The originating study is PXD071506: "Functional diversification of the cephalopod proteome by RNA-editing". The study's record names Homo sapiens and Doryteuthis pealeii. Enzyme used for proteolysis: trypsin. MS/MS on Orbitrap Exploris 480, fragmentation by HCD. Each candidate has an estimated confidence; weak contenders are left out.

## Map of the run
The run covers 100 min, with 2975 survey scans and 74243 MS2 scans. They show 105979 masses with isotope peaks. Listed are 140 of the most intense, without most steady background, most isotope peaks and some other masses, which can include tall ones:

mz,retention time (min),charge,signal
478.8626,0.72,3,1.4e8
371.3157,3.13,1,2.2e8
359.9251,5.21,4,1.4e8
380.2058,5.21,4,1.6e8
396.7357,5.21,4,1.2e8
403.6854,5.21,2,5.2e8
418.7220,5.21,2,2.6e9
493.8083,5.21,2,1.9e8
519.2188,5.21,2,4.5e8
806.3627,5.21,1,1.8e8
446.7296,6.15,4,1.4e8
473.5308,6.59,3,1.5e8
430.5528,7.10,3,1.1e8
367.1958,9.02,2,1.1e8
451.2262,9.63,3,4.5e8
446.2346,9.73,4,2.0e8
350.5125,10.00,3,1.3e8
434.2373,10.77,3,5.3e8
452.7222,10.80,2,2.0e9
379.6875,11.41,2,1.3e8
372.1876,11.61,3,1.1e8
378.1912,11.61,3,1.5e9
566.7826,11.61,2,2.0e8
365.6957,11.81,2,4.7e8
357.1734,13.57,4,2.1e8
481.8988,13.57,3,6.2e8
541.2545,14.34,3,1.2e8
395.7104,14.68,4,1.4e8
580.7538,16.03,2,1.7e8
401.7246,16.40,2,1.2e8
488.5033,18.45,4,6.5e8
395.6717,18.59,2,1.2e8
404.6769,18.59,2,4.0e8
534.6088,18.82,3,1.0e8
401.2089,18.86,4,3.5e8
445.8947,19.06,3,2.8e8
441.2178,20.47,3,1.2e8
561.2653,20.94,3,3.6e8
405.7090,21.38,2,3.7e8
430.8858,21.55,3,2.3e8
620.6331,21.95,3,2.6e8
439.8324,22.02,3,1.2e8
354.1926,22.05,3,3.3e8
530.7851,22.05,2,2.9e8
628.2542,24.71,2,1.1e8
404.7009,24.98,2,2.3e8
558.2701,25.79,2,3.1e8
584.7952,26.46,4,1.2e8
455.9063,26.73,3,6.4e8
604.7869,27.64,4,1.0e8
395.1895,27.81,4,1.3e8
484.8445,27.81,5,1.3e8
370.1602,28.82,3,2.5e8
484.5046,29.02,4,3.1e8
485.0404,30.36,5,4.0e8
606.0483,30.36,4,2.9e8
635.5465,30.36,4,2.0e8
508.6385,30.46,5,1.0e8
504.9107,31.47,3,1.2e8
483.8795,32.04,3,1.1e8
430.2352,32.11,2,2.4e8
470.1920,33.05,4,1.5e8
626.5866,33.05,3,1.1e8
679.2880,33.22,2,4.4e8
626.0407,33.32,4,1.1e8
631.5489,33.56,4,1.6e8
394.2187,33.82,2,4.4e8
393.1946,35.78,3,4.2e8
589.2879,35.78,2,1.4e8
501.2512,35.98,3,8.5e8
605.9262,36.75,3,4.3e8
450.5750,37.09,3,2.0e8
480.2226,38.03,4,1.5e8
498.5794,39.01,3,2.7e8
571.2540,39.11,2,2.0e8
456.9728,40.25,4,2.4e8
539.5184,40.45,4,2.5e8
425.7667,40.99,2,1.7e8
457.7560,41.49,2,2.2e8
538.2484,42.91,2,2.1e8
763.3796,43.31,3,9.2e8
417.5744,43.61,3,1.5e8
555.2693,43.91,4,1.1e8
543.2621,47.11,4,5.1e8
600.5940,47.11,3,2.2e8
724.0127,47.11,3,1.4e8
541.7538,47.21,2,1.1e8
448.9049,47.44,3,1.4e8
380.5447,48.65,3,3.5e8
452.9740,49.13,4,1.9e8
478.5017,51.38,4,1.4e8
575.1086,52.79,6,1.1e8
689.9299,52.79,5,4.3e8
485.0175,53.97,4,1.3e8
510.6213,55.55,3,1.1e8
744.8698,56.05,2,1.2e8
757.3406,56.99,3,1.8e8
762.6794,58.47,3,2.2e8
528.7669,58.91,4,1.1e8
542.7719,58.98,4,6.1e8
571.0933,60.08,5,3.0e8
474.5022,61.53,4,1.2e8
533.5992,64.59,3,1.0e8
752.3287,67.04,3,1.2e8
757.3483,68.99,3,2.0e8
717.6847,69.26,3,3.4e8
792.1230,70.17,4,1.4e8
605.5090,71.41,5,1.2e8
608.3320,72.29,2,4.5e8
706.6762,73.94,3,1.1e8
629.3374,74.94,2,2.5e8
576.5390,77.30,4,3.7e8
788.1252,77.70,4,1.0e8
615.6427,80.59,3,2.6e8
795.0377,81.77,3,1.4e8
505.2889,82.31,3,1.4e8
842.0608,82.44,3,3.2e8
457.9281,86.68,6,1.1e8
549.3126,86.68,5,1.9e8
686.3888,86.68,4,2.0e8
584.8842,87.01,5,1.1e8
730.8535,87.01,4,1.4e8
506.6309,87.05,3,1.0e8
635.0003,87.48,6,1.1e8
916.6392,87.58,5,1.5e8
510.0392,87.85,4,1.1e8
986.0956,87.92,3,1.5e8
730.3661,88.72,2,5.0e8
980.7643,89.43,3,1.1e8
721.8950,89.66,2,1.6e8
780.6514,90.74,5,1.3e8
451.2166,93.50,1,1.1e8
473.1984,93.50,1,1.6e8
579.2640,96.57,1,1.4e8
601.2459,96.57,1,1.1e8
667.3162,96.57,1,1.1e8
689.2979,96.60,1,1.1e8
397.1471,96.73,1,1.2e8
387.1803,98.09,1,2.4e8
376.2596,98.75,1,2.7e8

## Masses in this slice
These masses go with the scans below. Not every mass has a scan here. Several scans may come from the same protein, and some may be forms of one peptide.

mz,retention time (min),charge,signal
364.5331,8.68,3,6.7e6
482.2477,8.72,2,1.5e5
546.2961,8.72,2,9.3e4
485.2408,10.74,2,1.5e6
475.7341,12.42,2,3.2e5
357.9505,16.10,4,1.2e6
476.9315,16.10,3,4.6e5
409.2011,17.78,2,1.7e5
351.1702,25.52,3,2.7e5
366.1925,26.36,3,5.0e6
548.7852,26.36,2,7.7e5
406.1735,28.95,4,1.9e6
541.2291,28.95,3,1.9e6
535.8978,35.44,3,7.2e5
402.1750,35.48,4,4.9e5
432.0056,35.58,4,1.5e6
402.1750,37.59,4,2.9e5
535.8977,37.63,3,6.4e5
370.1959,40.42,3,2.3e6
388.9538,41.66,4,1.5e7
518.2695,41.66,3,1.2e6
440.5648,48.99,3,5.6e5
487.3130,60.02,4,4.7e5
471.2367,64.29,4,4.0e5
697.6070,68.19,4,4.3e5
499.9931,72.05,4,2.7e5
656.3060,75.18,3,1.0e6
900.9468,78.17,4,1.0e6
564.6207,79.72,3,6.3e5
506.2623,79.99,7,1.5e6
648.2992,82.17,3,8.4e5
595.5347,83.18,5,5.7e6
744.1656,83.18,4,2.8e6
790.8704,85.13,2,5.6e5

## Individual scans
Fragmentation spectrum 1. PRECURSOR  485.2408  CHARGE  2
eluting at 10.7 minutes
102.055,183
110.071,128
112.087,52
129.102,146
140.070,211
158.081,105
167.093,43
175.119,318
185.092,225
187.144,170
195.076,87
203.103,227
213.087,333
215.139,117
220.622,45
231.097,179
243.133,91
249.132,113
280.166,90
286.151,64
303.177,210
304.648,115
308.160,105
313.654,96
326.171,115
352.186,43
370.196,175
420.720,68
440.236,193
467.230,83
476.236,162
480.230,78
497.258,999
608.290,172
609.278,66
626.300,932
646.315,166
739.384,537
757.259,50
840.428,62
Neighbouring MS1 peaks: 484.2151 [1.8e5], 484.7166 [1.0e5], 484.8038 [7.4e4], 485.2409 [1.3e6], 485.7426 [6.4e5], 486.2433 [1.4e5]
Likeliest peptide: ETLEGHQR 99%
Interpreted peaks: {"a1": 102.055, "H immonium": 110.071, "R-NH3 immonium": 112.087, "y1": 175.119, "int(TL-CO)": 187.144, "a2": 203.103, "b2-H2O": 213.087, "int(TL)": 215.139, "b2": 231.097, "int(LE)": 243.133, "y4²⁺": 249.132, "y2-NH3": 286.151, "y2": 303.177, "y5-H2O²⁺": 304.648, "y5²⁺": 313.654, "b3-H2O": 326.171, "y6²⁺": 370.196, "y7²⁺": 420.720, "y3": 440.236, "precursor-H2O²⁺": 476.236, "y4-NH3": 480.230, "y4": 497.258, "y5-H2O": 608.290, "y5-NH3": 609.278, "y5": 626.300, "y6": 739.384, "y7": 840.428}

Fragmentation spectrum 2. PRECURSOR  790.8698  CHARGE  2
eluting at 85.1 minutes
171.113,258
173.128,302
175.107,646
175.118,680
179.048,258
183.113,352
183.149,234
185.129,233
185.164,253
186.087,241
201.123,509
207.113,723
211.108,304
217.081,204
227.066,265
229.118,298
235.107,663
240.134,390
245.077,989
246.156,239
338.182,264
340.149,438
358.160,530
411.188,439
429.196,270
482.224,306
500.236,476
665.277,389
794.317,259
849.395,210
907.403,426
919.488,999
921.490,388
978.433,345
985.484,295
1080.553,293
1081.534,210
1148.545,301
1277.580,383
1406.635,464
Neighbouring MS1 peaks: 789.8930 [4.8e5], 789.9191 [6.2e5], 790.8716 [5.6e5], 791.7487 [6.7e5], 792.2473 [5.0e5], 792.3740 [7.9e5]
Likeliest peptide: EDLAALEKDYEEVG 99%
Interpreted peaks: {"y2": 175.107, "a2": 217.081, "b2-H2O": 227.066, "b2": 245.077, "b3-H2O": 340.149, "b3": 358.160, "b4-H2O": 411.188, "b4": 429.196, "b5-H2O": 482.224, "b5": 500.236, "b9": 985.484, "b10": 1148.545, "b11": 1277.580, "b12": 1406.635}

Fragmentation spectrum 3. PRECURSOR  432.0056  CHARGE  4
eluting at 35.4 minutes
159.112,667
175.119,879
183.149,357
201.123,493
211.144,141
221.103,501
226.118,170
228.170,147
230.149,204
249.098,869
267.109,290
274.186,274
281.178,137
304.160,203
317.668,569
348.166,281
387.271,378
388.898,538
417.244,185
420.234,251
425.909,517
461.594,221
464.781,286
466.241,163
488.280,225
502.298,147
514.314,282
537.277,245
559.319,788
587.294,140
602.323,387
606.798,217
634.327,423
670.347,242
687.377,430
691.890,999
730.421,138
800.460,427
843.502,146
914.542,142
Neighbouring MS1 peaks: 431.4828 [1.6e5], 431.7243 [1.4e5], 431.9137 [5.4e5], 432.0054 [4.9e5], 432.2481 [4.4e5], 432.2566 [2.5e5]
Likeliest peptide: LTKPQDKALKNAIER 99%
Interpreted peaks: {"y1": 175.119, "y2": 304.160, "y3": 417.244, "y12³⁺": 461.594, "y4": 488.280, "y5": 602.323, "y12²⁺": 691.890, "y6": 730.421, "y7": 843.502, "y8": 914.542}

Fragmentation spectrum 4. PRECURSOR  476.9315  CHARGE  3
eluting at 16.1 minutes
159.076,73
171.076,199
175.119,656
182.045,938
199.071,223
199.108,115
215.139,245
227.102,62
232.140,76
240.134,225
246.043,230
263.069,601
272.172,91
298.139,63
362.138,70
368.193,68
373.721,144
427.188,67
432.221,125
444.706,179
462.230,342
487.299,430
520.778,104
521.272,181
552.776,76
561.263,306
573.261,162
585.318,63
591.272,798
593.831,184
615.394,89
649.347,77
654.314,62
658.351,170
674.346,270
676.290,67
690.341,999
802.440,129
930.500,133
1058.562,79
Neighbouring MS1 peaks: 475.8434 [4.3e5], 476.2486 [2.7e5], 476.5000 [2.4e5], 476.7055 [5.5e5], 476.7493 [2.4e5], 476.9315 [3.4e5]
Likeliest peptide: LEKQQKIEQER 99%
Interpreted peaks: {"y1": 175.119, "a2": 215.139, "y3": 432.221, "y8-H2O²⁺": 520.778, "y8-NH3²⁺": 521.272, "y4": 561.263, "y9-NH3²⁺": 585.318, "y9²⁺": 593.831, "y10-H2O²⁺": 649.347, "y10²⁺": 658.351, "y5": 674.346, "y6": 802.440, "y7": 930.500, "y8": 1058.562}

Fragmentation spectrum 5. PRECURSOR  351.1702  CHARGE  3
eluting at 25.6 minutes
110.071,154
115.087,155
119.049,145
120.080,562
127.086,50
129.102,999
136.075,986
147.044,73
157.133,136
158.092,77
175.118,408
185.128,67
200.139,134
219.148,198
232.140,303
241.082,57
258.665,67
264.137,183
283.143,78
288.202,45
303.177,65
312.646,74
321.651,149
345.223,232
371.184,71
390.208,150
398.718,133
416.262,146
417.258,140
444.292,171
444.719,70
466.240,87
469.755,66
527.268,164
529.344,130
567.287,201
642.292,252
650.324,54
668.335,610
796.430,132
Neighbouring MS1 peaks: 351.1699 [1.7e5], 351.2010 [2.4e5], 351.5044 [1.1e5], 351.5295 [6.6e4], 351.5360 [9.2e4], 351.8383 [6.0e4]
Likeliest peptide: YFVDHNTR 98%
Interpreted peaks: {"H immonium": 110.071, "F immonium": 120.080, "Y immonium": 136.075, "y1-NH3": 158.092, "y1": 175.118, "y4²⁺": 264.137, "a2": 283.143, "y5-H2O²⁺": 312.646, "y5²⁺": 321.651, "y6²⁺": 371.184, "y3": 390.208, "y7²⁺": 444.719, "y4": 527.268, "y5": 642.292}

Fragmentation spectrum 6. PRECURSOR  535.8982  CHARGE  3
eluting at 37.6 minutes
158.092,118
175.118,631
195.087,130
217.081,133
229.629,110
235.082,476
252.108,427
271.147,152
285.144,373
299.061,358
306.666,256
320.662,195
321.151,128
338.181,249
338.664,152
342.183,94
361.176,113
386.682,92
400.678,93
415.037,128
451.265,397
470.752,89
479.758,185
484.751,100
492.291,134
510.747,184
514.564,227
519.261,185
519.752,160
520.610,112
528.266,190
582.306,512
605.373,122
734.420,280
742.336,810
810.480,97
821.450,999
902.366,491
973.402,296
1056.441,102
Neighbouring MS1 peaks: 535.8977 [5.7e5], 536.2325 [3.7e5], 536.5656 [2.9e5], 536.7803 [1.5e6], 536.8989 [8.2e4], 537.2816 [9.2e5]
Likeliest peptide: HGKYM[+15.9949]AC[+57.0215]C[+57.0215]MLYR 99%
Interpreted peaks: {"y1-NH3": 158.092, "y1": 175.118, "b2": 195.087, "y2-NH3": 321.151, "y2": 338.181, "y3": 451.265, "precursor-CH4SO³⁺": 514.564, "y4": 582.306, "y5": 742.336, "y6": 902.366, "y7": 973.402, "y8-CH4SO": 1056.441}
Likely also present: NHSEIVFAR (2+), giving b2 252.108, y4 492.291, y5 605.373, y6 734.420, y7 821.450

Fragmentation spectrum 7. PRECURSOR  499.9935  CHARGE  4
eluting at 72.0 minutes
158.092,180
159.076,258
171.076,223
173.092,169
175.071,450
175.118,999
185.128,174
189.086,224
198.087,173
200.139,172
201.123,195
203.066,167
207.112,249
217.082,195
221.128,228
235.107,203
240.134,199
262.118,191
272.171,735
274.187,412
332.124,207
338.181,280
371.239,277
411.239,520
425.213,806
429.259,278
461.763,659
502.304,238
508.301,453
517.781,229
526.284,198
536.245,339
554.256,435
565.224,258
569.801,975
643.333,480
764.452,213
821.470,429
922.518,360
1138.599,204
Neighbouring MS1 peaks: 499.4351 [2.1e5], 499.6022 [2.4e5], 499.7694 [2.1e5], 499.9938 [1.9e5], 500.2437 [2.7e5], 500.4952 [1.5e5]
Likeliest peptide: DSFNTFFSETGAGKHVPR 99%
Interpreted peaks: {"y1-NH3": 158.092, "int(TG)": 159.076, "a2": 175.071, "y1": 175.118, "int(SE-CO)": 189.086, "b2": 203.066, "int(SF-CO)": 207.112, "int(SE)": 217.082, "int(SF)": 235.107, "int(FN)": 262.118, "y2": 272.171, "b3-H2O": 332.124, "y3": 371.239, "y8²⁺": 411.239, "y9²⁺": 461.763, "y4": 508.301, "y10²⁺": 526.284, "b5": 565.224, "y11²⁺": 569.801, "y12²⁺": 643.333, "y7": 764.452, "y8": 821.470, "y9": 922.518, "y11": 1138.599}

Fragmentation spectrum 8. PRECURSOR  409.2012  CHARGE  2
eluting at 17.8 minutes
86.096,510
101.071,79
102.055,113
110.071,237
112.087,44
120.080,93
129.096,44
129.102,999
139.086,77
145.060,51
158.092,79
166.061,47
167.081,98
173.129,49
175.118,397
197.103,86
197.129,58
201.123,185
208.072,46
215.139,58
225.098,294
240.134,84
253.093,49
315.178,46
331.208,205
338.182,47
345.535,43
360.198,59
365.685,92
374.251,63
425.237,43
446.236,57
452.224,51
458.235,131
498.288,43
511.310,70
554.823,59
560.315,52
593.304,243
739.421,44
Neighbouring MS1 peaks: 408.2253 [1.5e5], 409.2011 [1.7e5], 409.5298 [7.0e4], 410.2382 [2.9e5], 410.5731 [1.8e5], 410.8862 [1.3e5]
Likeliest peptide: SHFDGVR 90%
Interpreted peaks: {"H immonium": 110.071, "R-NH3 immonium": 112.087, "F immonium": 120.080, "y1-NH3": 158.092, "y1": 175.118, "a2": 197.103, "b2": 225.098, "y3": 331.208, "y6²⁺": 365.685, "y4": 446.236, "y5": 593.304}

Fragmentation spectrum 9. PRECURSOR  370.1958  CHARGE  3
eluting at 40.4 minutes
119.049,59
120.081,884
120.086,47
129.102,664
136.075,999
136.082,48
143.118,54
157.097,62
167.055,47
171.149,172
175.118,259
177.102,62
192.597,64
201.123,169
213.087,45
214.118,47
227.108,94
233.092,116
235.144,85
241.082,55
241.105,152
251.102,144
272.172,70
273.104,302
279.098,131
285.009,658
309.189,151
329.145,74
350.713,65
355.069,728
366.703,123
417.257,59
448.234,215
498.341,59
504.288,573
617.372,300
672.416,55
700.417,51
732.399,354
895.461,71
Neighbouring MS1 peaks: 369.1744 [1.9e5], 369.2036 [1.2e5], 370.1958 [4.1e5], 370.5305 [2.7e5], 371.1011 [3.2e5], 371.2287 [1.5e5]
Likeliest peptide: no reliable match

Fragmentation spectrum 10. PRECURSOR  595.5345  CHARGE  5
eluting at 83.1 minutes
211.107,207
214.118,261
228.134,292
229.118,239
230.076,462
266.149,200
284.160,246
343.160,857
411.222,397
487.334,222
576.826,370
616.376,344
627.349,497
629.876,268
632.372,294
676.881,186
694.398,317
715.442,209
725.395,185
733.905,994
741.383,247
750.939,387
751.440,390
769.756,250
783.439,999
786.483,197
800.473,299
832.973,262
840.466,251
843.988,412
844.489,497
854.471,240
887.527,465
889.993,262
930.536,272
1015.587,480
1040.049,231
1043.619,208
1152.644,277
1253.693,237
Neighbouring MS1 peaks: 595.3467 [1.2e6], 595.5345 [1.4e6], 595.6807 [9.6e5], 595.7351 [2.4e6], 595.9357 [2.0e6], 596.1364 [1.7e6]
Likeliest peptide: INDIIVKVNDANVVNVTHQTAVEALKR 99%
Interpreted peaks: {"b2-NH3": 211.107, "int(VN)": 214.118, "b2": 228.134, "int(DI)": 229.118, "int(ND)": 230.076, "b3": 343.160, "y4": 487.334, "y10²⁺": 576.826, "y5": 616.376, "y11²⁺": 627.349, "y12²⁺": 676.881, "y6": 715.442, "y13-NH3²⁺": 725.395, "y13²⁺": 733.905, "y14²⁺": 783.439, "y7": 786.483, "y15²⁺": 832.973, "y8": 887.527, "y16²⁺": 889.993, "y9": 1015.587, "y19²⁺": 1040.049, "y10": 1152.644, "y11": 1253.693}

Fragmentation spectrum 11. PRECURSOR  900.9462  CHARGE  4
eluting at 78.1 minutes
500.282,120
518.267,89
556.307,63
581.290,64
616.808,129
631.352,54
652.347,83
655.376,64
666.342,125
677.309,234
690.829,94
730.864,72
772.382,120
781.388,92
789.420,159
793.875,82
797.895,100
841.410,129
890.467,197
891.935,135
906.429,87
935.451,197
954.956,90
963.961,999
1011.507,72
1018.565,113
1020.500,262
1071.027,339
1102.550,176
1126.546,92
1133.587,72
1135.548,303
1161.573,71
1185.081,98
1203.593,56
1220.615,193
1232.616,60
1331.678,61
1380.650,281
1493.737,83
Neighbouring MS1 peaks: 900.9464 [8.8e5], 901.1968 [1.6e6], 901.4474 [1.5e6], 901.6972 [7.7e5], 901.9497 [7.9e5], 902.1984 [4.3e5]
Likeliest peptide: unidentified

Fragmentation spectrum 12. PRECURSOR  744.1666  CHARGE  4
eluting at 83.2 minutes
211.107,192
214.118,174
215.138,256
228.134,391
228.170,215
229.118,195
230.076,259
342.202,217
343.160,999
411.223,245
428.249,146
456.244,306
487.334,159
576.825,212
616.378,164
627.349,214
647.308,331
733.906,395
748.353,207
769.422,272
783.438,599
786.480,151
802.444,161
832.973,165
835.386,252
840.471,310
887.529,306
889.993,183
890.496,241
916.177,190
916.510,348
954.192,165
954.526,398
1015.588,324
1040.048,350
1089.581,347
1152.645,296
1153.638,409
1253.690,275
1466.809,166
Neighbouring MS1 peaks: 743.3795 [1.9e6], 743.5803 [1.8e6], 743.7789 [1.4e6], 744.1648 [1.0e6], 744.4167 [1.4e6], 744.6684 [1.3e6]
The same neutral mass as scan 10, at another charge and at about the same time. Shared peaks include scan 10's y10²⁺, y11, y11²⁺, y13²⁺, y14²⁺, y15²⁺, y16²⁺ and y19²⁺.
Likeliest peptide: INDIIVKVNDANVVNVTHQTAVEALKR 99%
Interpreted peaks: {"b2-NH3": 211.107, "int(VN)": 214.118, "b2": 228.134, "int(VK)": 228.170, "int(DI)": 229.118, "int(ND)": 230.076, "int(DII)": 342.202, "b3": 343.160, "a4": 428.249, "b4": 456.244, "y4": 487.334, "y10²⁺": 576.825, "y5": 616.378, "y11²⁺": 627.349, "y13²⁺": 733.906, "y21³⁺": 769.422, "y14²⁺": 783.438, "y7": 786.480, "y22³⁺": 802.444, "y15²⁺": 832.973, "y8": 887.529, "y16²⁺": 889.993, "y16²⁺ iso1": 890.496, "y25³⁺": 916.177, "y17-H2O²⁺": 916.510, "y26³⁺": 954.192, "y26³⁺ iso1": 954.526, "y9": 1015.588, "y19²⁺": 1040.048, "y20²⁺": 1089.581, "y10": 1152.645, "y21²⁺": 1153.638, "y11": 1253.690, "y13": 1466.809}

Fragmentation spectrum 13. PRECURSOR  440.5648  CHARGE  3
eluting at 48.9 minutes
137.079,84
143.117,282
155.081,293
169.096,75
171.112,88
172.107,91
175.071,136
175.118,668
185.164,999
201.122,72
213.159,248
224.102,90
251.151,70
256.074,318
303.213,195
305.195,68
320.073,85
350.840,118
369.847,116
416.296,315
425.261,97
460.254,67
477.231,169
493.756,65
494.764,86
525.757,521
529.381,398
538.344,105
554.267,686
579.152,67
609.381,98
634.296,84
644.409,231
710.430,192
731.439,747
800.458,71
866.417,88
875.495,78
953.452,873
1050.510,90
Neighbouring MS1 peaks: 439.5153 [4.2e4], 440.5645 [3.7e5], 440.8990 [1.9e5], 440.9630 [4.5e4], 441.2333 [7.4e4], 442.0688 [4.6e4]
Likeliest peptide: VLGPC[+119.0041]SDILKR 90%
Interpreted peaks: {"int(LG-CO)": 143.117, "int(GP)": 155.081, "int(LG)": 171.112, "y1": 175.118, "a2": 185.164, "b2": 213.159, "y2": 303.213, "int(PC[+119.0041])": 320.073, "y8³⁺": 350.840, "y9³⁺": 369.847, "y3": 416.296, "y7²⁺": 477.231, "y8²⁺": 525.757, "y4": 529.381, "y9²⁺": 554.267, "y5": 644.409, "y6": 731.439, "y7": 953.452, "y8": 1050.510}

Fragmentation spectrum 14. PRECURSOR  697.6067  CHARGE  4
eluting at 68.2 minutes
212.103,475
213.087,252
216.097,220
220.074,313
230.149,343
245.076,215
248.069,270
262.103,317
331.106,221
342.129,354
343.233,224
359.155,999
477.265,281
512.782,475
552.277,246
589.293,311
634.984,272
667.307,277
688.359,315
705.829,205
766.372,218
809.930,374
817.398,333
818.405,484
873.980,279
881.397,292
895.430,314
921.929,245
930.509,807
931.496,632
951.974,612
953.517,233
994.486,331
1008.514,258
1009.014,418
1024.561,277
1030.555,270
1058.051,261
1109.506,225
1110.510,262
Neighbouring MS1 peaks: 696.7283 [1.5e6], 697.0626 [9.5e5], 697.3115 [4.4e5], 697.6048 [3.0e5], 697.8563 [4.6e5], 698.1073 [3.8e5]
Likeliest peptide: no peptide assigned

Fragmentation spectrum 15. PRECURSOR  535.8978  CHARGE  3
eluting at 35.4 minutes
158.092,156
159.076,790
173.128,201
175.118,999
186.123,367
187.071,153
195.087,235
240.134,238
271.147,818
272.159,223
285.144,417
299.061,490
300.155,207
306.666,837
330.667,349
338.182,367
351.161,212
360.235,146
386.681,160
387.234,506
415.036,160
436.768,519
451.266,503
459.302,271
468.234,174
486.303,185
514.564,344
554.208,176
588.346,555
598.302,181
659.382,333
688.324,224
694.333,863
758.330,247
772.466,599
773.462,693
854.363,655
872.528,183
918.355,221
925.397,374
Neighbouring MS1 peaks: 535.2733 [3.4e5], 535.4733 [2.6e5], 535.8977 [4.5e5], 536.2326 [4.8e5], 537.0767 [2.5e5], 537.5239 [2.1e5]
Same precursor as scan 6, but 2 min earlier. A modification may sit on another residue here, which would move the fragments between the two sites. Recurring here: scan 6's b2, y1, y2 and y3.
Likeliest peptide: HGKYMAC[+57.0215]C[+57.0215]M[+15.9949]LYR 99%
Interpreted peaks: {"y1-NH3": 158.092, "y1": 175.118, "b2": 195.087, "y2": 338.182, "y3": 451.266, "b4-H2O": 468.234, "precursor-CH4SO³⁺": 514.564, "y4": 598.302, "b6": 688.324, "y5-CH4SO": 694.333, "y5": 758.330, "y6-CH4SO": 854.363, "y6": 918.355, "y7-CH4SO": 925.397}

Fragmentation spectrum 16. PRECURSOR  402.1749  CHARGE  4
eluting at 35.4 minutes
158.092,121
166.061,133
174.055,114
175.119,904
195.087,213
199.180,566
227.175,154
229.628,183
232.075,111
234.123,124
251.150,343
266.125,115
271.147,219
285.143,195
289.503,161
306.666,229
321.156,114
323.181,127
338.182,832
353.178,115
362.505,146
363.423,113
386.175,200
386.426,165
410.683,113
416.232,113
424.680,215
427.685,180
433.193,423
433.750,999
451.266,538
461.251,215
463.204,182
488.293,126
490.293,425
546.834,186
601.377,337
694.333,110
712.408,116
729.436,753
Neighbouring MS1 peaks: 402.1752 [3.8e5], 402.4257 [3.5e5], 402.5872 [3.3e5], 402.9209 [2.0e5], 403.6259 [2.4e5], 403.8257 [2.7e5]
The same neutral mass as scan 15, at another charge and at about the same time. The peaks in common include scan 15's b2, y1, y2 and y3.
Likeliest peptide: HGKYMAC[+57.0215]C[+57.0215]M[+15.9949]LYR 85% / HGKYM[+15.9949]AC[+57.0215]C[+57.0215]MLYR 15%
Interpreted peaks (first sequence): {"y1-NH3": 158.092, "y1": 175.119, "b2": 195.087, "y2-NH3": 321.156, "b3": 323.181, "y2": 338.182, "precursor-CH4SO⁴⁺": 386.175, "precursor-CH4SO⁴⁺ iso1": 386.426, "b7²⁺": 424.680, "y3": 451.266, "y5-CH4SO": 694.333}

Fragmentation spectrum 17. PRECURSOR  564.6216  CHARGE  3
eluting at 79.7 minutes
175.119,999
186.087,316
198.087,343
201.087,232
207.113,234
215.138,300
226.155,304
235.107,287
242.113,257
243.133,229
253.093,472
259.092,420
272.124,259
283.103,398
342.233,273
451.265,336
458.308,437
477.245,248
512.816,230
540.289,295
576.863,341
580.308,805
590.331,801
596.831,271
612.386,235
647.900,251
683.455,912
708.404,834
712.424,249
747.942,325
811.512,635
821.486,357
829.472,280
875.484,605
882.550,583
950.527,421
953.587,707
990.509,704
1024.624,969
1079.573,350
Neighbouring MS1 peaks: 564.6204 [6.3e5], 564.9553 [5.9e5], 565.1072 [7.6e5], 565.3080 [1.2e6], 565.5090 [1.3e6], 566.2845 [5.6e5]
Likeliest peptide: no peptide assigned

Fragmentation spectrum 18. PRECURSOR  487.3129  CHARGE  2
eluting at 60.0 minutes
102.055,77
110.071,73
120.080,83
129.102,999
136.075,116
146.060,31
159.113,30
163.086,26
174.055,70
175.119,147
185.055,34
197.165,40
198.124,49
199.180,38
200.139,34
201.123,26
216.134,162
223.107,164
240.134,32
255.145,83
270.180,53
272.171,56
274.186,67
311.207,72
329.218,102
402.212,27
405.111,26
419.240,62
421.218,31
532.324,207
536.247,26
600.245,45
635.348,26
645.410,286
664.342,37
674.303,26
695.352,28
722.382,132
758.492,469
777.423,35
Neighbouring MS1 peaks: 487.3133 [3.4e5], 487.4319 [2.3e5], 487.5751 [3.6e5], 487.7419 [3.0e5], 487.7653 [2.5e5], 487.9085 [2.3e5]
Likeliest peptide: SKLILFPR 95%
Interpreted peaks: {"F immonium": 120.080, "y1": 175.119, "b2-H2O": 198.124, "b2": 216.134, "y2-NH3": 255.145, "y2": 272.171, "b3-H2O": 311.207, "b3": 329.218, "y3-NH3": 402.212, "y3": 419.240, "y4": 532.324, "y5": 645.410, "y6": 758.492}

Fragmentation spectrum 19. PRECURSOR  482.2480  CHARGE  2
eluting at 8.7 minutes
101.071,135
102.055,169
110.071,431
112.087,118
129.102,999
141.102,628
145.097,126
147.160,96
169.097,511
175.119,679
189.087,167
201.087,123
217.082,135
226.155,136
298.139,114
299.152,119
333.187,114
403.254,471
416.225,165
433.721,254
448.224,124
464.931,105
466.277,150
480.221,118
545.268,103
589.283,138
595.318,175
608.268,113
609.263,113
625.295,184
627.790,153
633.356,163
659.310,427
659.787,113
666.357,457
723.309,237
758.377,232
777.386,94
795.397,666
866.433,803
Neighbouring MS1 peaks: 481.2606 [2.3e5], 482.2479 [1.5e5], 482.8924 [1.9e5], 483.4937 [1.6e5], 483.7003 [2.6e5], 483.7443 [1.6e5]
Likeliest peptide: PAEAERYK 99%
Interpreted peaks: {"E immonium": 102.055, "R-NH3 immonium": 112.087, "y1-H2O": 129.102, "a2": 141.102, "b2": 169.097, "b3": 298.139, "y7²⁺": 433.721, "y3": 466.277, "y4": 595.318, "y5": 666.357, "y6-H2O": 777.386, "y6": 795.397, "y7": 866.433}

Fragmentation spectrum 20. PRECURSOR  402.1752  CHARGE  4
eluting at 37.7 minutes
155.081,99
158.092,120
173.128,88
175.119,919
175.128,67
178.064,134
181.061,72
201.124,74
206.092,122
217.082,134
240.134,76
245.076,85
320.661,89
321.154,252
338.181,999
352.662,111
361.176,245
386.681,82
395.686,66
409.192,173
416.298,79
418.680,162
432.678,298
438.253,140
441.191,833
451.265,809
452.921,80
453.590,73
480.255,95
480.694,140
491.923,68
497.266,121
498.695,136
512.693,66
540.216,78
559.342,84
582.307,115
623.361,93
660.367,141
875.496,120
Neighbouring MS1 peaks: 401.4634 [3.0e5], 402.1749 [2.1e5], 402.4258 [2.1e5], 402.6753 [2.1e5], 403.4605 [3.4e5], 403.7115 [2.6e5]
The same neutral mass as scan 15, in a different charge state, but 2 min later. A modification may sit on another residue here, which would move the fragments between the two sites. Shared peaks include that scan's y1, y2 and y3.
Likeliest peptide: HGKYM[+15.9949]AC[+57.0215]C[+57.0215]MLYR 99%
Interpreted peaks: {"y1-NH3": 158.092, "y1": 175.119, "y2-NH3": 321.154, "y2": 338.181, "b6²⁺": 352.662, "b7²⁺": 432.678, "y3": 451.265, "b8²⁺": 512.693, "y4": 582.307}

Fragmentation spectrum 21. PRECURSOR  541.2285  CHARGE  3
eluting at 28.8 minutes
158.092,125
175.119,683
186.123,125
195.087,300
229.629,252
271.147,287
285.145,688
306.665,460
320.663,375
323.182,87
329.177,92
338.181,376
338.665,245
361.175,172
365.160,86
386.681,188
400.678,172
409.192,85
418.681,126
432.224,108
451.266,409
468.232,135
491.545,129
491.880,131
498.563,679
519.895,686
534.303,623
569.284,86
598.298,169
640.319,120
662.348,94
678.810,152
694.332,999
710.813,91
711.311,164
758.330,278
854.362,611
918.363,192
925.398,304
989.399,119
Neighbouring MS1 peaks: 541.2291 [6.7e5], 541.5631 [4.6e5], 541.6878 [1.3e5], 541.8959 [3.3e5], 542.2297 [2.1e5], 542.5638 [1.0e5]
Relative to scan 6, this peptide measures about 15.99 Da heavier. The peaks in common include that scan's b2, y1, y2 and y3. Moved by the same mass: scan 6's y4 to 598.298, y5 to 758.330, y6 to 918.363, y7 to 989.399.
Likeliest peptide: HGKYM[+15.9949]AC[+57.0215]C[+57.0215]M[+15.9949]LYR 99%
Interpreted peaks: {"y1-NH3": 158.092, "y1": 175.119, "b2": 195.087, "b3": 323.182, "y2": 338.181, "y3": 451.266, "b4-H2O": 468.232, "precursor-CH4SO³⁺": 519.895, "y4-CH4SO": 534.303, "b5-CH4SO": 569.284, "y4": 598.298, "b6-CH4SO": 640.319, "y5-CH4SO": 694.332, "y5": 758.330, "y6-CH4SO": 854.362, "y6": 918.363, "y7-CH4SO": 925.398, "y7": 989.399}

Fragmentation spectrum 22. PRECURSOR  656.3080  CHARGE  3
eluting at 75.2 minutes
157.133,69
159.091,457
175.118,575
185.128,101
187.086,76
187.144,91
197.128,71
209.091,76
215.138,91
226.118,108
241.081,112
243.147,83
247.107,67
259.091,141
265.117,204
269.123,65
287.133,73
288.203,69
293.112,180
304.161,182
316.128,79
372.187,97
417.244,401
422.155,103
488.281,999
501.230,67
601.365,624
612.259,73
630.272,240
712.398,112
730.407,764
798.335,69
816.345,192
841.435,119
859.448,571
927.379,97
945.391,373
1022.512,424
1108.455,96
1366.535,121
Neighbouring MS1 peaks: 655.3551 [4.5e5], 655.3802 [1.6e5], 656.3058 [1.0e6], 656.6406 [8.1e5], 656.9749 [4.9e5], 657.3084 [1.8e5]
Likeliest peptide: NKEEEWEYEEIALER 99%
Interpreted peaks: {"int(IA-CO)": 157.133, "W immonium": 159.091, "y1": 175.118, "int(IA)": 185.128, "b2-NH3": 226.118, "int(EE-H2O)": 241.081, "b2": 243.147, "int(EE)": 259.091, "int(EY-CO)": 265.117, "y2-NH3": 287.133, "int(EY)": 293.112, "y2": 304.161, "int(EW)": 316.128, "b3": 372.187, "y3": 417.244, "int(EYE)": 422.155, "y4": 488.281, "b4": 501.230, "y5": 601.365, "b5-H2O": 612.259, "b5": 630.272, "y6-H2O": 712.398, "y6": 730.407, "b6-H2O": 798.335, "b6": 816.345, "y7-H2O": 841.435, "y7": 859.448, "b7-H2O": 927.379, "b7": 945.391, "y8": 1022.512, "b8": 1108.455, "b10": 1366.535}

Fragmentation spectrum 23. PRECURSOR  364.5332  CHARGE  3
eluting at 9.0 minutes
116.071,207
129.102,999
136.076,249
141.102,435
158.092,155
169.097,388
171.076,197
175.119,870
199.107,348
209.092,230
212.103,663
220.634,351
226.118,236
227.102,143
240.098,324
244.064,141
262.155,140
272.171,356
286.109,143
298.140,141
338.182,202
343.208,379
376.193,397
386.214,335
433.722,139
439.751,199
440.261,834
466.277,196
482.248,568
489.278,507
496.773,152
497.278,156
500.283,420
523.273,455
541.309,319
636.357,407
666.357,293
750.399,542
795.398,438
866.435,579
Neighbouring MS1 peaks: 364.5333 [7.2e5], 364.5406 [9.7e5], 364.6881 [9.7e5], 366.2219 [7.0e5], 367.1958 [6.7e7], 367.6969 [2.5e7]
Against scan 19, the neutral mass is about 128.10 Da heavier. Shared peaks include that scan's y3, y5, y6, y7 and y7²⁺.
Likeliest peptide: KPAEAERYK 99%
Interpreted peaks: {"y1-H2O": 129.102, "Y immonium": 136.076, "y7²⁺": 433.722, "y3": 466.277, "y8²⁺": 482.248, "y5": 666.357, "y6": 795.398, "y7": 866.435}

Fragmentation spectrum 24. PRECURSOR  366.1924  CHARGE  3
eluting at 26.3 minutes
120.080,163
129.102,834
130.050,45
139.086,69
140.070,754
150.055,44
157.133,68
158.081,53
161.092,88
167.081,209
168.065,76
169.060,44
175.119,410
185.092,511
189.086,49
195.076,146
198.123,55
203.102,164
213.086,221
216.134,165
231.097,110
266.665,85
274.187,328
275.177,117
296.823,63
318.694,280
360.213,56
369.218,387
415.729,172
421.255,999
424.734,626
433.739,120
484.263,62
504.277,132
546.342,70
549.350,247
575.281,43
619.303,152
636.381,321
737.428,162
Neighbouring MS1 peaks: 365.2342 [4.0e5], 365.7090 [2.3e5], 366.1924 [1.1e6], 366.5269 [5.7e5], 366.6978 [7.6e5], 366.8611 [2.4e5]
Likeliest peptide: ETETKYGIR 99%
Interpreted peaks: {"y1": 175.119, "a2": 203.102, "b2-H2O": 213.086, "b2": 231.097, "y5²⁺": 318.694, "y6-H2O²⁺": 360.213, "y6²⁺": 369.218, "y7-H2O²⁺": 424.734, "y7²⁺": 433.739, "y8²⁺": 484.263, "y5": 636.381, "y6": 737.428}

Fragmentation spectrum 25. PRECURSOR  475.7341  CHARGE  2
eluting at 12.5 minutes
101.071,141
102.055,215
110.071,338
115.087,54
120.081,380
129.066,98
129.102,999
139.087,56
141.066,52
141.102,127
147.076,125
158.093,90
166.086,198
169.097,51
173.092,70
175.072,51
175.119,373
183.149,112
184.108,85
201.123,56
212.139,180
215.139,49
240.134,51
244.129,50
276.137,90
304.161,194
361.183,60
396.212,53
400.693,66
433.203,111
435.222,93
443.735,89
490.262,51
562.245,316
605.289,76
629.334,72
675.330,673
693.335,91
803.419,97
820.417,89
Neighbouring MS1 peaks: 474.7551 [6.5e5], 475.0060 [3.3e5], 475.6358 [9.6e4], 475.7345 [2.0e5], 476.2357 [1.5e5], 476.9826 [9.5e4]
Likeliest peptide: KM[+15.9949]LEEER 90%
Interpreted peaks: {"E immonium": 102.055, "y1-NH3": 158.093, "y1": 175.119, "b2-CH4SO": 212.139, "b2": 276.137, "y2": 304.161, "y3": 433.203, "precursor-CH4SO²⁺": 443.735, "y4": 562.245, "y5": 675.330}

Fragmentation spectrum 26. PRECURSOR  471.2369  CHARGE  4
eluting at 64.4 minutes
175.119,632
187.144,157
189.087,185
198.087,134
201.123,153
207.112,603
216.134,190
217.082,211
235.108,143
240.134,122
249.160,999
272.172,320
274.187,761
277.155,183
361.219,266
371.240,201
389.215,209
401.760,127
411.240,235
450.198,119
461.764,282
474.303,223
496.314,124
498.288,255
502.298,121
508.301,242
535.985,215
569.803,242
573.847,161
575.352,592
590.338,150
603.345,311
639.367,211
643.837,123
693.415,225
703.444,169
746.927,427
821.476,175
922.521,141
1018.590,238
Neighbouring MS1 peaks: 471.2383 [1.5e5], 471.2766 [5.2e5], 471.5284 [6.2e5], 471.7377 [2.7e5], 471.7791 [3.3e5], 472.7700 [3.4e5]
Compared with scan 7, this peptide measures about 115.03 Da lighter. Recurring here: scan 7's y2, y3, y4, y8, y8²⁺, y9, y9²⁺ and y11²⁺. Shifted by that mass: scan 7's b5 to 450.198 (b4 here).
Likeliest peptide: SFNTFFSETGAGKHVPR 99%
Interpreted peaks: {"y1": 175.119, "a2": 207.112, "b2": 235.108, "y2": 272.172, "y3": 371.240, "y8²⁺": 411.240, "b4": 450.198, "y9²⁺": 461.764, "y4": 508.301, "y11²⁺": 569.803, "y6": 693.415, "y8": 821.476, "y9": 922.521}

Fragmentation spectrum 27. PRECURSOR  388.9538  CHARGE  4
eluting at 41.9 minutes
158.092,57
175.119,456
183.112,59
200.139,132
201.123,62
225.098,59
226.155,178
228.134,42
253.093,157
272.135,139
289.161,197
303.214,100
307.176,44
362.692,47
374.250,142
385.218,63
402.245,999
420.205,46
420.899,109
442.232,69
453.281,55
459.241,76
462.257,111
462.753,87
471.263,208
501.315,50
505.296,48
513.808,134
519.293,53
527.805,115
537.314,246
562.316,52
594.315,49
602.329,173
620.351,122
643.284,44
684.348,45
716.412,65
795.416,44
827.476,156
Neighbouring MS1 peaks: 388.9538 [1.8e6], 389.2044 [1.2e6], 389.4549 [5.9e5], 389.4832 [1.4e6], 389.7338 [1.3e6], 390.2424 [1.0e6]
Likeliest peptide: LDHKFDLM[+15.9949]YAKR 99%
Interpreted peaks: {"y1-NH3": 158.092, "y1": 175.119, "a2": 201.123, "y2": 303.214, "y3": 374.250, "y10³⁺": 442.232, "y4": 537.314, "y9-CH4SO²⁺": 562.316, "y9²⁺": 594.315, "y5-CH4SO": 620.351, "y5": 684.348}

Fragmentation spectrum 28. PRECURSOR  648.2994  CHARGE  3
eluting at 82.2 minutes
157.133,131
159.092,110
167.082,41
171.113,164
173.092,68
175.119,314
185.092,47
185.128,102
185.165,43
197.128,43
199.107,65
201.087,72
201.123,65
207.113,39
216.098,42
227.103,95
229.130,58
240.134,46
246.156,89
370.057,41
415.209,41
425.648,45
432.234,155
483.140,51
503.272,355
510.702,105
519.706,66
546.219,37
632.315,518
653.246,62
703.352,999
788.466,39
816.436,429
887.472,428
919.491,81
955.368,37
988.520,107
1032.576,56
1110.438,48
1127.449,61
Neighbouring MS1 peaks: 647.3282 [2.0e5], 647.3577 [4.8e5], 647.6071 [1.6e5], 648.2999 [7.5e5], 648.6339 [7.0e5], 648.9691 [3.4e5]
Likeliest peptide: AVC[+119.0041]M[+15.9949]LSNTTAIAEAWAR 85%
Interpreted peaks: {"int(AI-CO)": 157.133, "W immonium": 159.092, "b2": 171.113, "int(TA)": 173.092, "y1": 175.119, "int(AI)": 185.128, "int(AE)": 201.087, "int(LS)": 201.123, "int(NT)": 216.098, "y2-NH3": 229.130, "y2": 246.156, "int(C[+119.0041]M[+15.9949])": 370.057, "y3-NH3": 415.209, "y3": 432.234, "int(C[+119.0041]M[+15.9949]L)": 483.140, "y4": 503.272, "y5": 632.315, "b5": 653.246, "y6": 703.352, "y7": 816.436, "y8": 887.472, "b8": 955.368, "y9": 988.520, "b10": 1127.449}

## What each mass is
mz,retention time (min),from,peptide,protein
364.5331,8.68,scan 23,KPAEAERYK,FLOT1
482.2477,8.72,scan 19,PAEAERYK,FLOT1
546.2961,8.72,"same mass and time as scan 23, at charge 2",KPAEAERYK,FLOT1
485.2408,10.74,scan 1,ETLEGHQR,FLOT1
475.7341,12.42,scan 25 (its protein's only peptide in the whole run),KM[+15.9949]LEEER,FAM161A (rests on one peptide)
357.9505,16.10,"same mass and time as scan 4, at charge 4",LEKQQKIEQER,SMARCA2 (or a close relative)
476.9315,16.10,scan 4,LEKQQKIEQER,SMARCA2 (or a close relative)
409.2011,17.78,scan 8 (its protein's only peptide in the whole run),SHFDGVR,STRN3 (rests on one peptide)
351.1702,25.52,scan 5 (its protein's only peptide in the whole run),YFVDHNTR,WWP1 (or a close relative) (rests on one peptide)
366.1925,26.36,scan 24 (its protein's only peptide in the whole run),ETETKYGIR,PLD1 (rests on one peptide)
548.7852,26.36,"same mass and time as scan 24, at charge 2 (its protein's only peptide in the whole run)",ETETKYGIR,PLD1 (rests on one peptide)
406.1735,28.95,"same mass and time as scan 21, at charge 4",HGKYM[+15.9949]AC[+57.0215]C[+57.0215]M[+15.9949]LYR,TUBA3C (or a close relative)
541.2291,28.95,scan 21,HGKYM[+15.9949]AC[+57.0215]C[+57.0215]M[+15.9949]LYR,TUBA3C (or a close relative)
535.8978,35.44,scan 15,HGKYMAC[+57.0215]C[+57.0215]M[+15.9949]LYR,TUBA3C (or a close relative)
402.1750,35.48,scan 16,HGKYMAC[+57.0215]C[+57.0215]M[+15.9949]LYR (site uncertain),TUBA3C (or a close relative)
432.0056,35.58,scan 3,LTKPQDKALKNAIER,Dlg
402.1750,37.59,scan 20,HGKYM[+15.9949]AC[+57.0215]C[+57.0215]MLYR,TUBA3C (or a close relative)
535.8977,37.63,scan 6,HGKYM[+15.9949]AC[+57.0215]C[+57.0215]MLYR,TUBA3C (or a close relative)
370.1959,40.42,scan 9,unknown,-
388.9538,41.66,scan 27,LDHKFDLM[+15.9949]YAKR,TUBA3C (or a close relative)
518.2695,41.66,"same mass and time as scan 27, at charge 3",LDHKFDLM[+15.9949]YAKR,TUBA3C (or a close relative)
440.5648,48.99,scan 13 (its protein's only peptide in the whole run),VLGPC[+119.0041]SDILKR,PRKAR1A (rests on one peptide)
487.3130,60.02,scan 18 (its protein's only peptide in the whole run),SKLILFPR,RPL13 (rests on one peptide)
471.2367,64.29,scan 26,SFNTFFSETGAGKHVPR,TUBA3C (or a close relative)
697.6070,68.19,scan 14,unknown,-
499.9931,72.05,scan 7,DSFNTFFSETGAGKHVPR,TUBA3C (or a close relative)
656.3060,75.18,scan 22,NKEEEWEYEEIALER,Dlg
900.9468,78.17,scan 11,unknown,-
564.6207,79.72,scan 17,unknown,-
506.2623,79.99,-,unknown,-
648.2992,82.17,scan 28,AVC[+119.0041]M[+15.9949]LSNTTAIAEAWAR,TUBA3C (or a close relative)
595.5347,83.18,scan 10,INDIIVKVNDANVVNVTHQTAVEALKR,Dlg
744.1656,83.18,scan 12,INDIIVKVNDANVVNVTHQTAVEALKR,Dlg
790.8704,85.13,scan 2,EDLAALEKDYEEVG,TUBA3C (or a close relative)

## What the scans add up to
- Scans 1, 19 and 23: 3 peptides of Flotillin-1 (FLOT1, O75955, Homo sapiens). These scans cover residues 102-109 and 285-293 of its 427 residues.
- Scans 2, 6, 7, 15, 16, 20, 21, 26, 27 and 28: 6 peptides of Tubulin alpha-3C chain (TUBA3C, P0DPH7, Homo sapiens). These scans cover residues 47-64, 309-320, 374-402 and 423-436 of its 450 residues. Each could also come from a close relative.
- Scans 3, 10, 12 and 22: 3 peptides of Discs large (Dlg, A0A8E6P5C4, Doryteuthis pealeii). These scans cover residues 22-36, 184-198 and 241-267 of its 497 residues.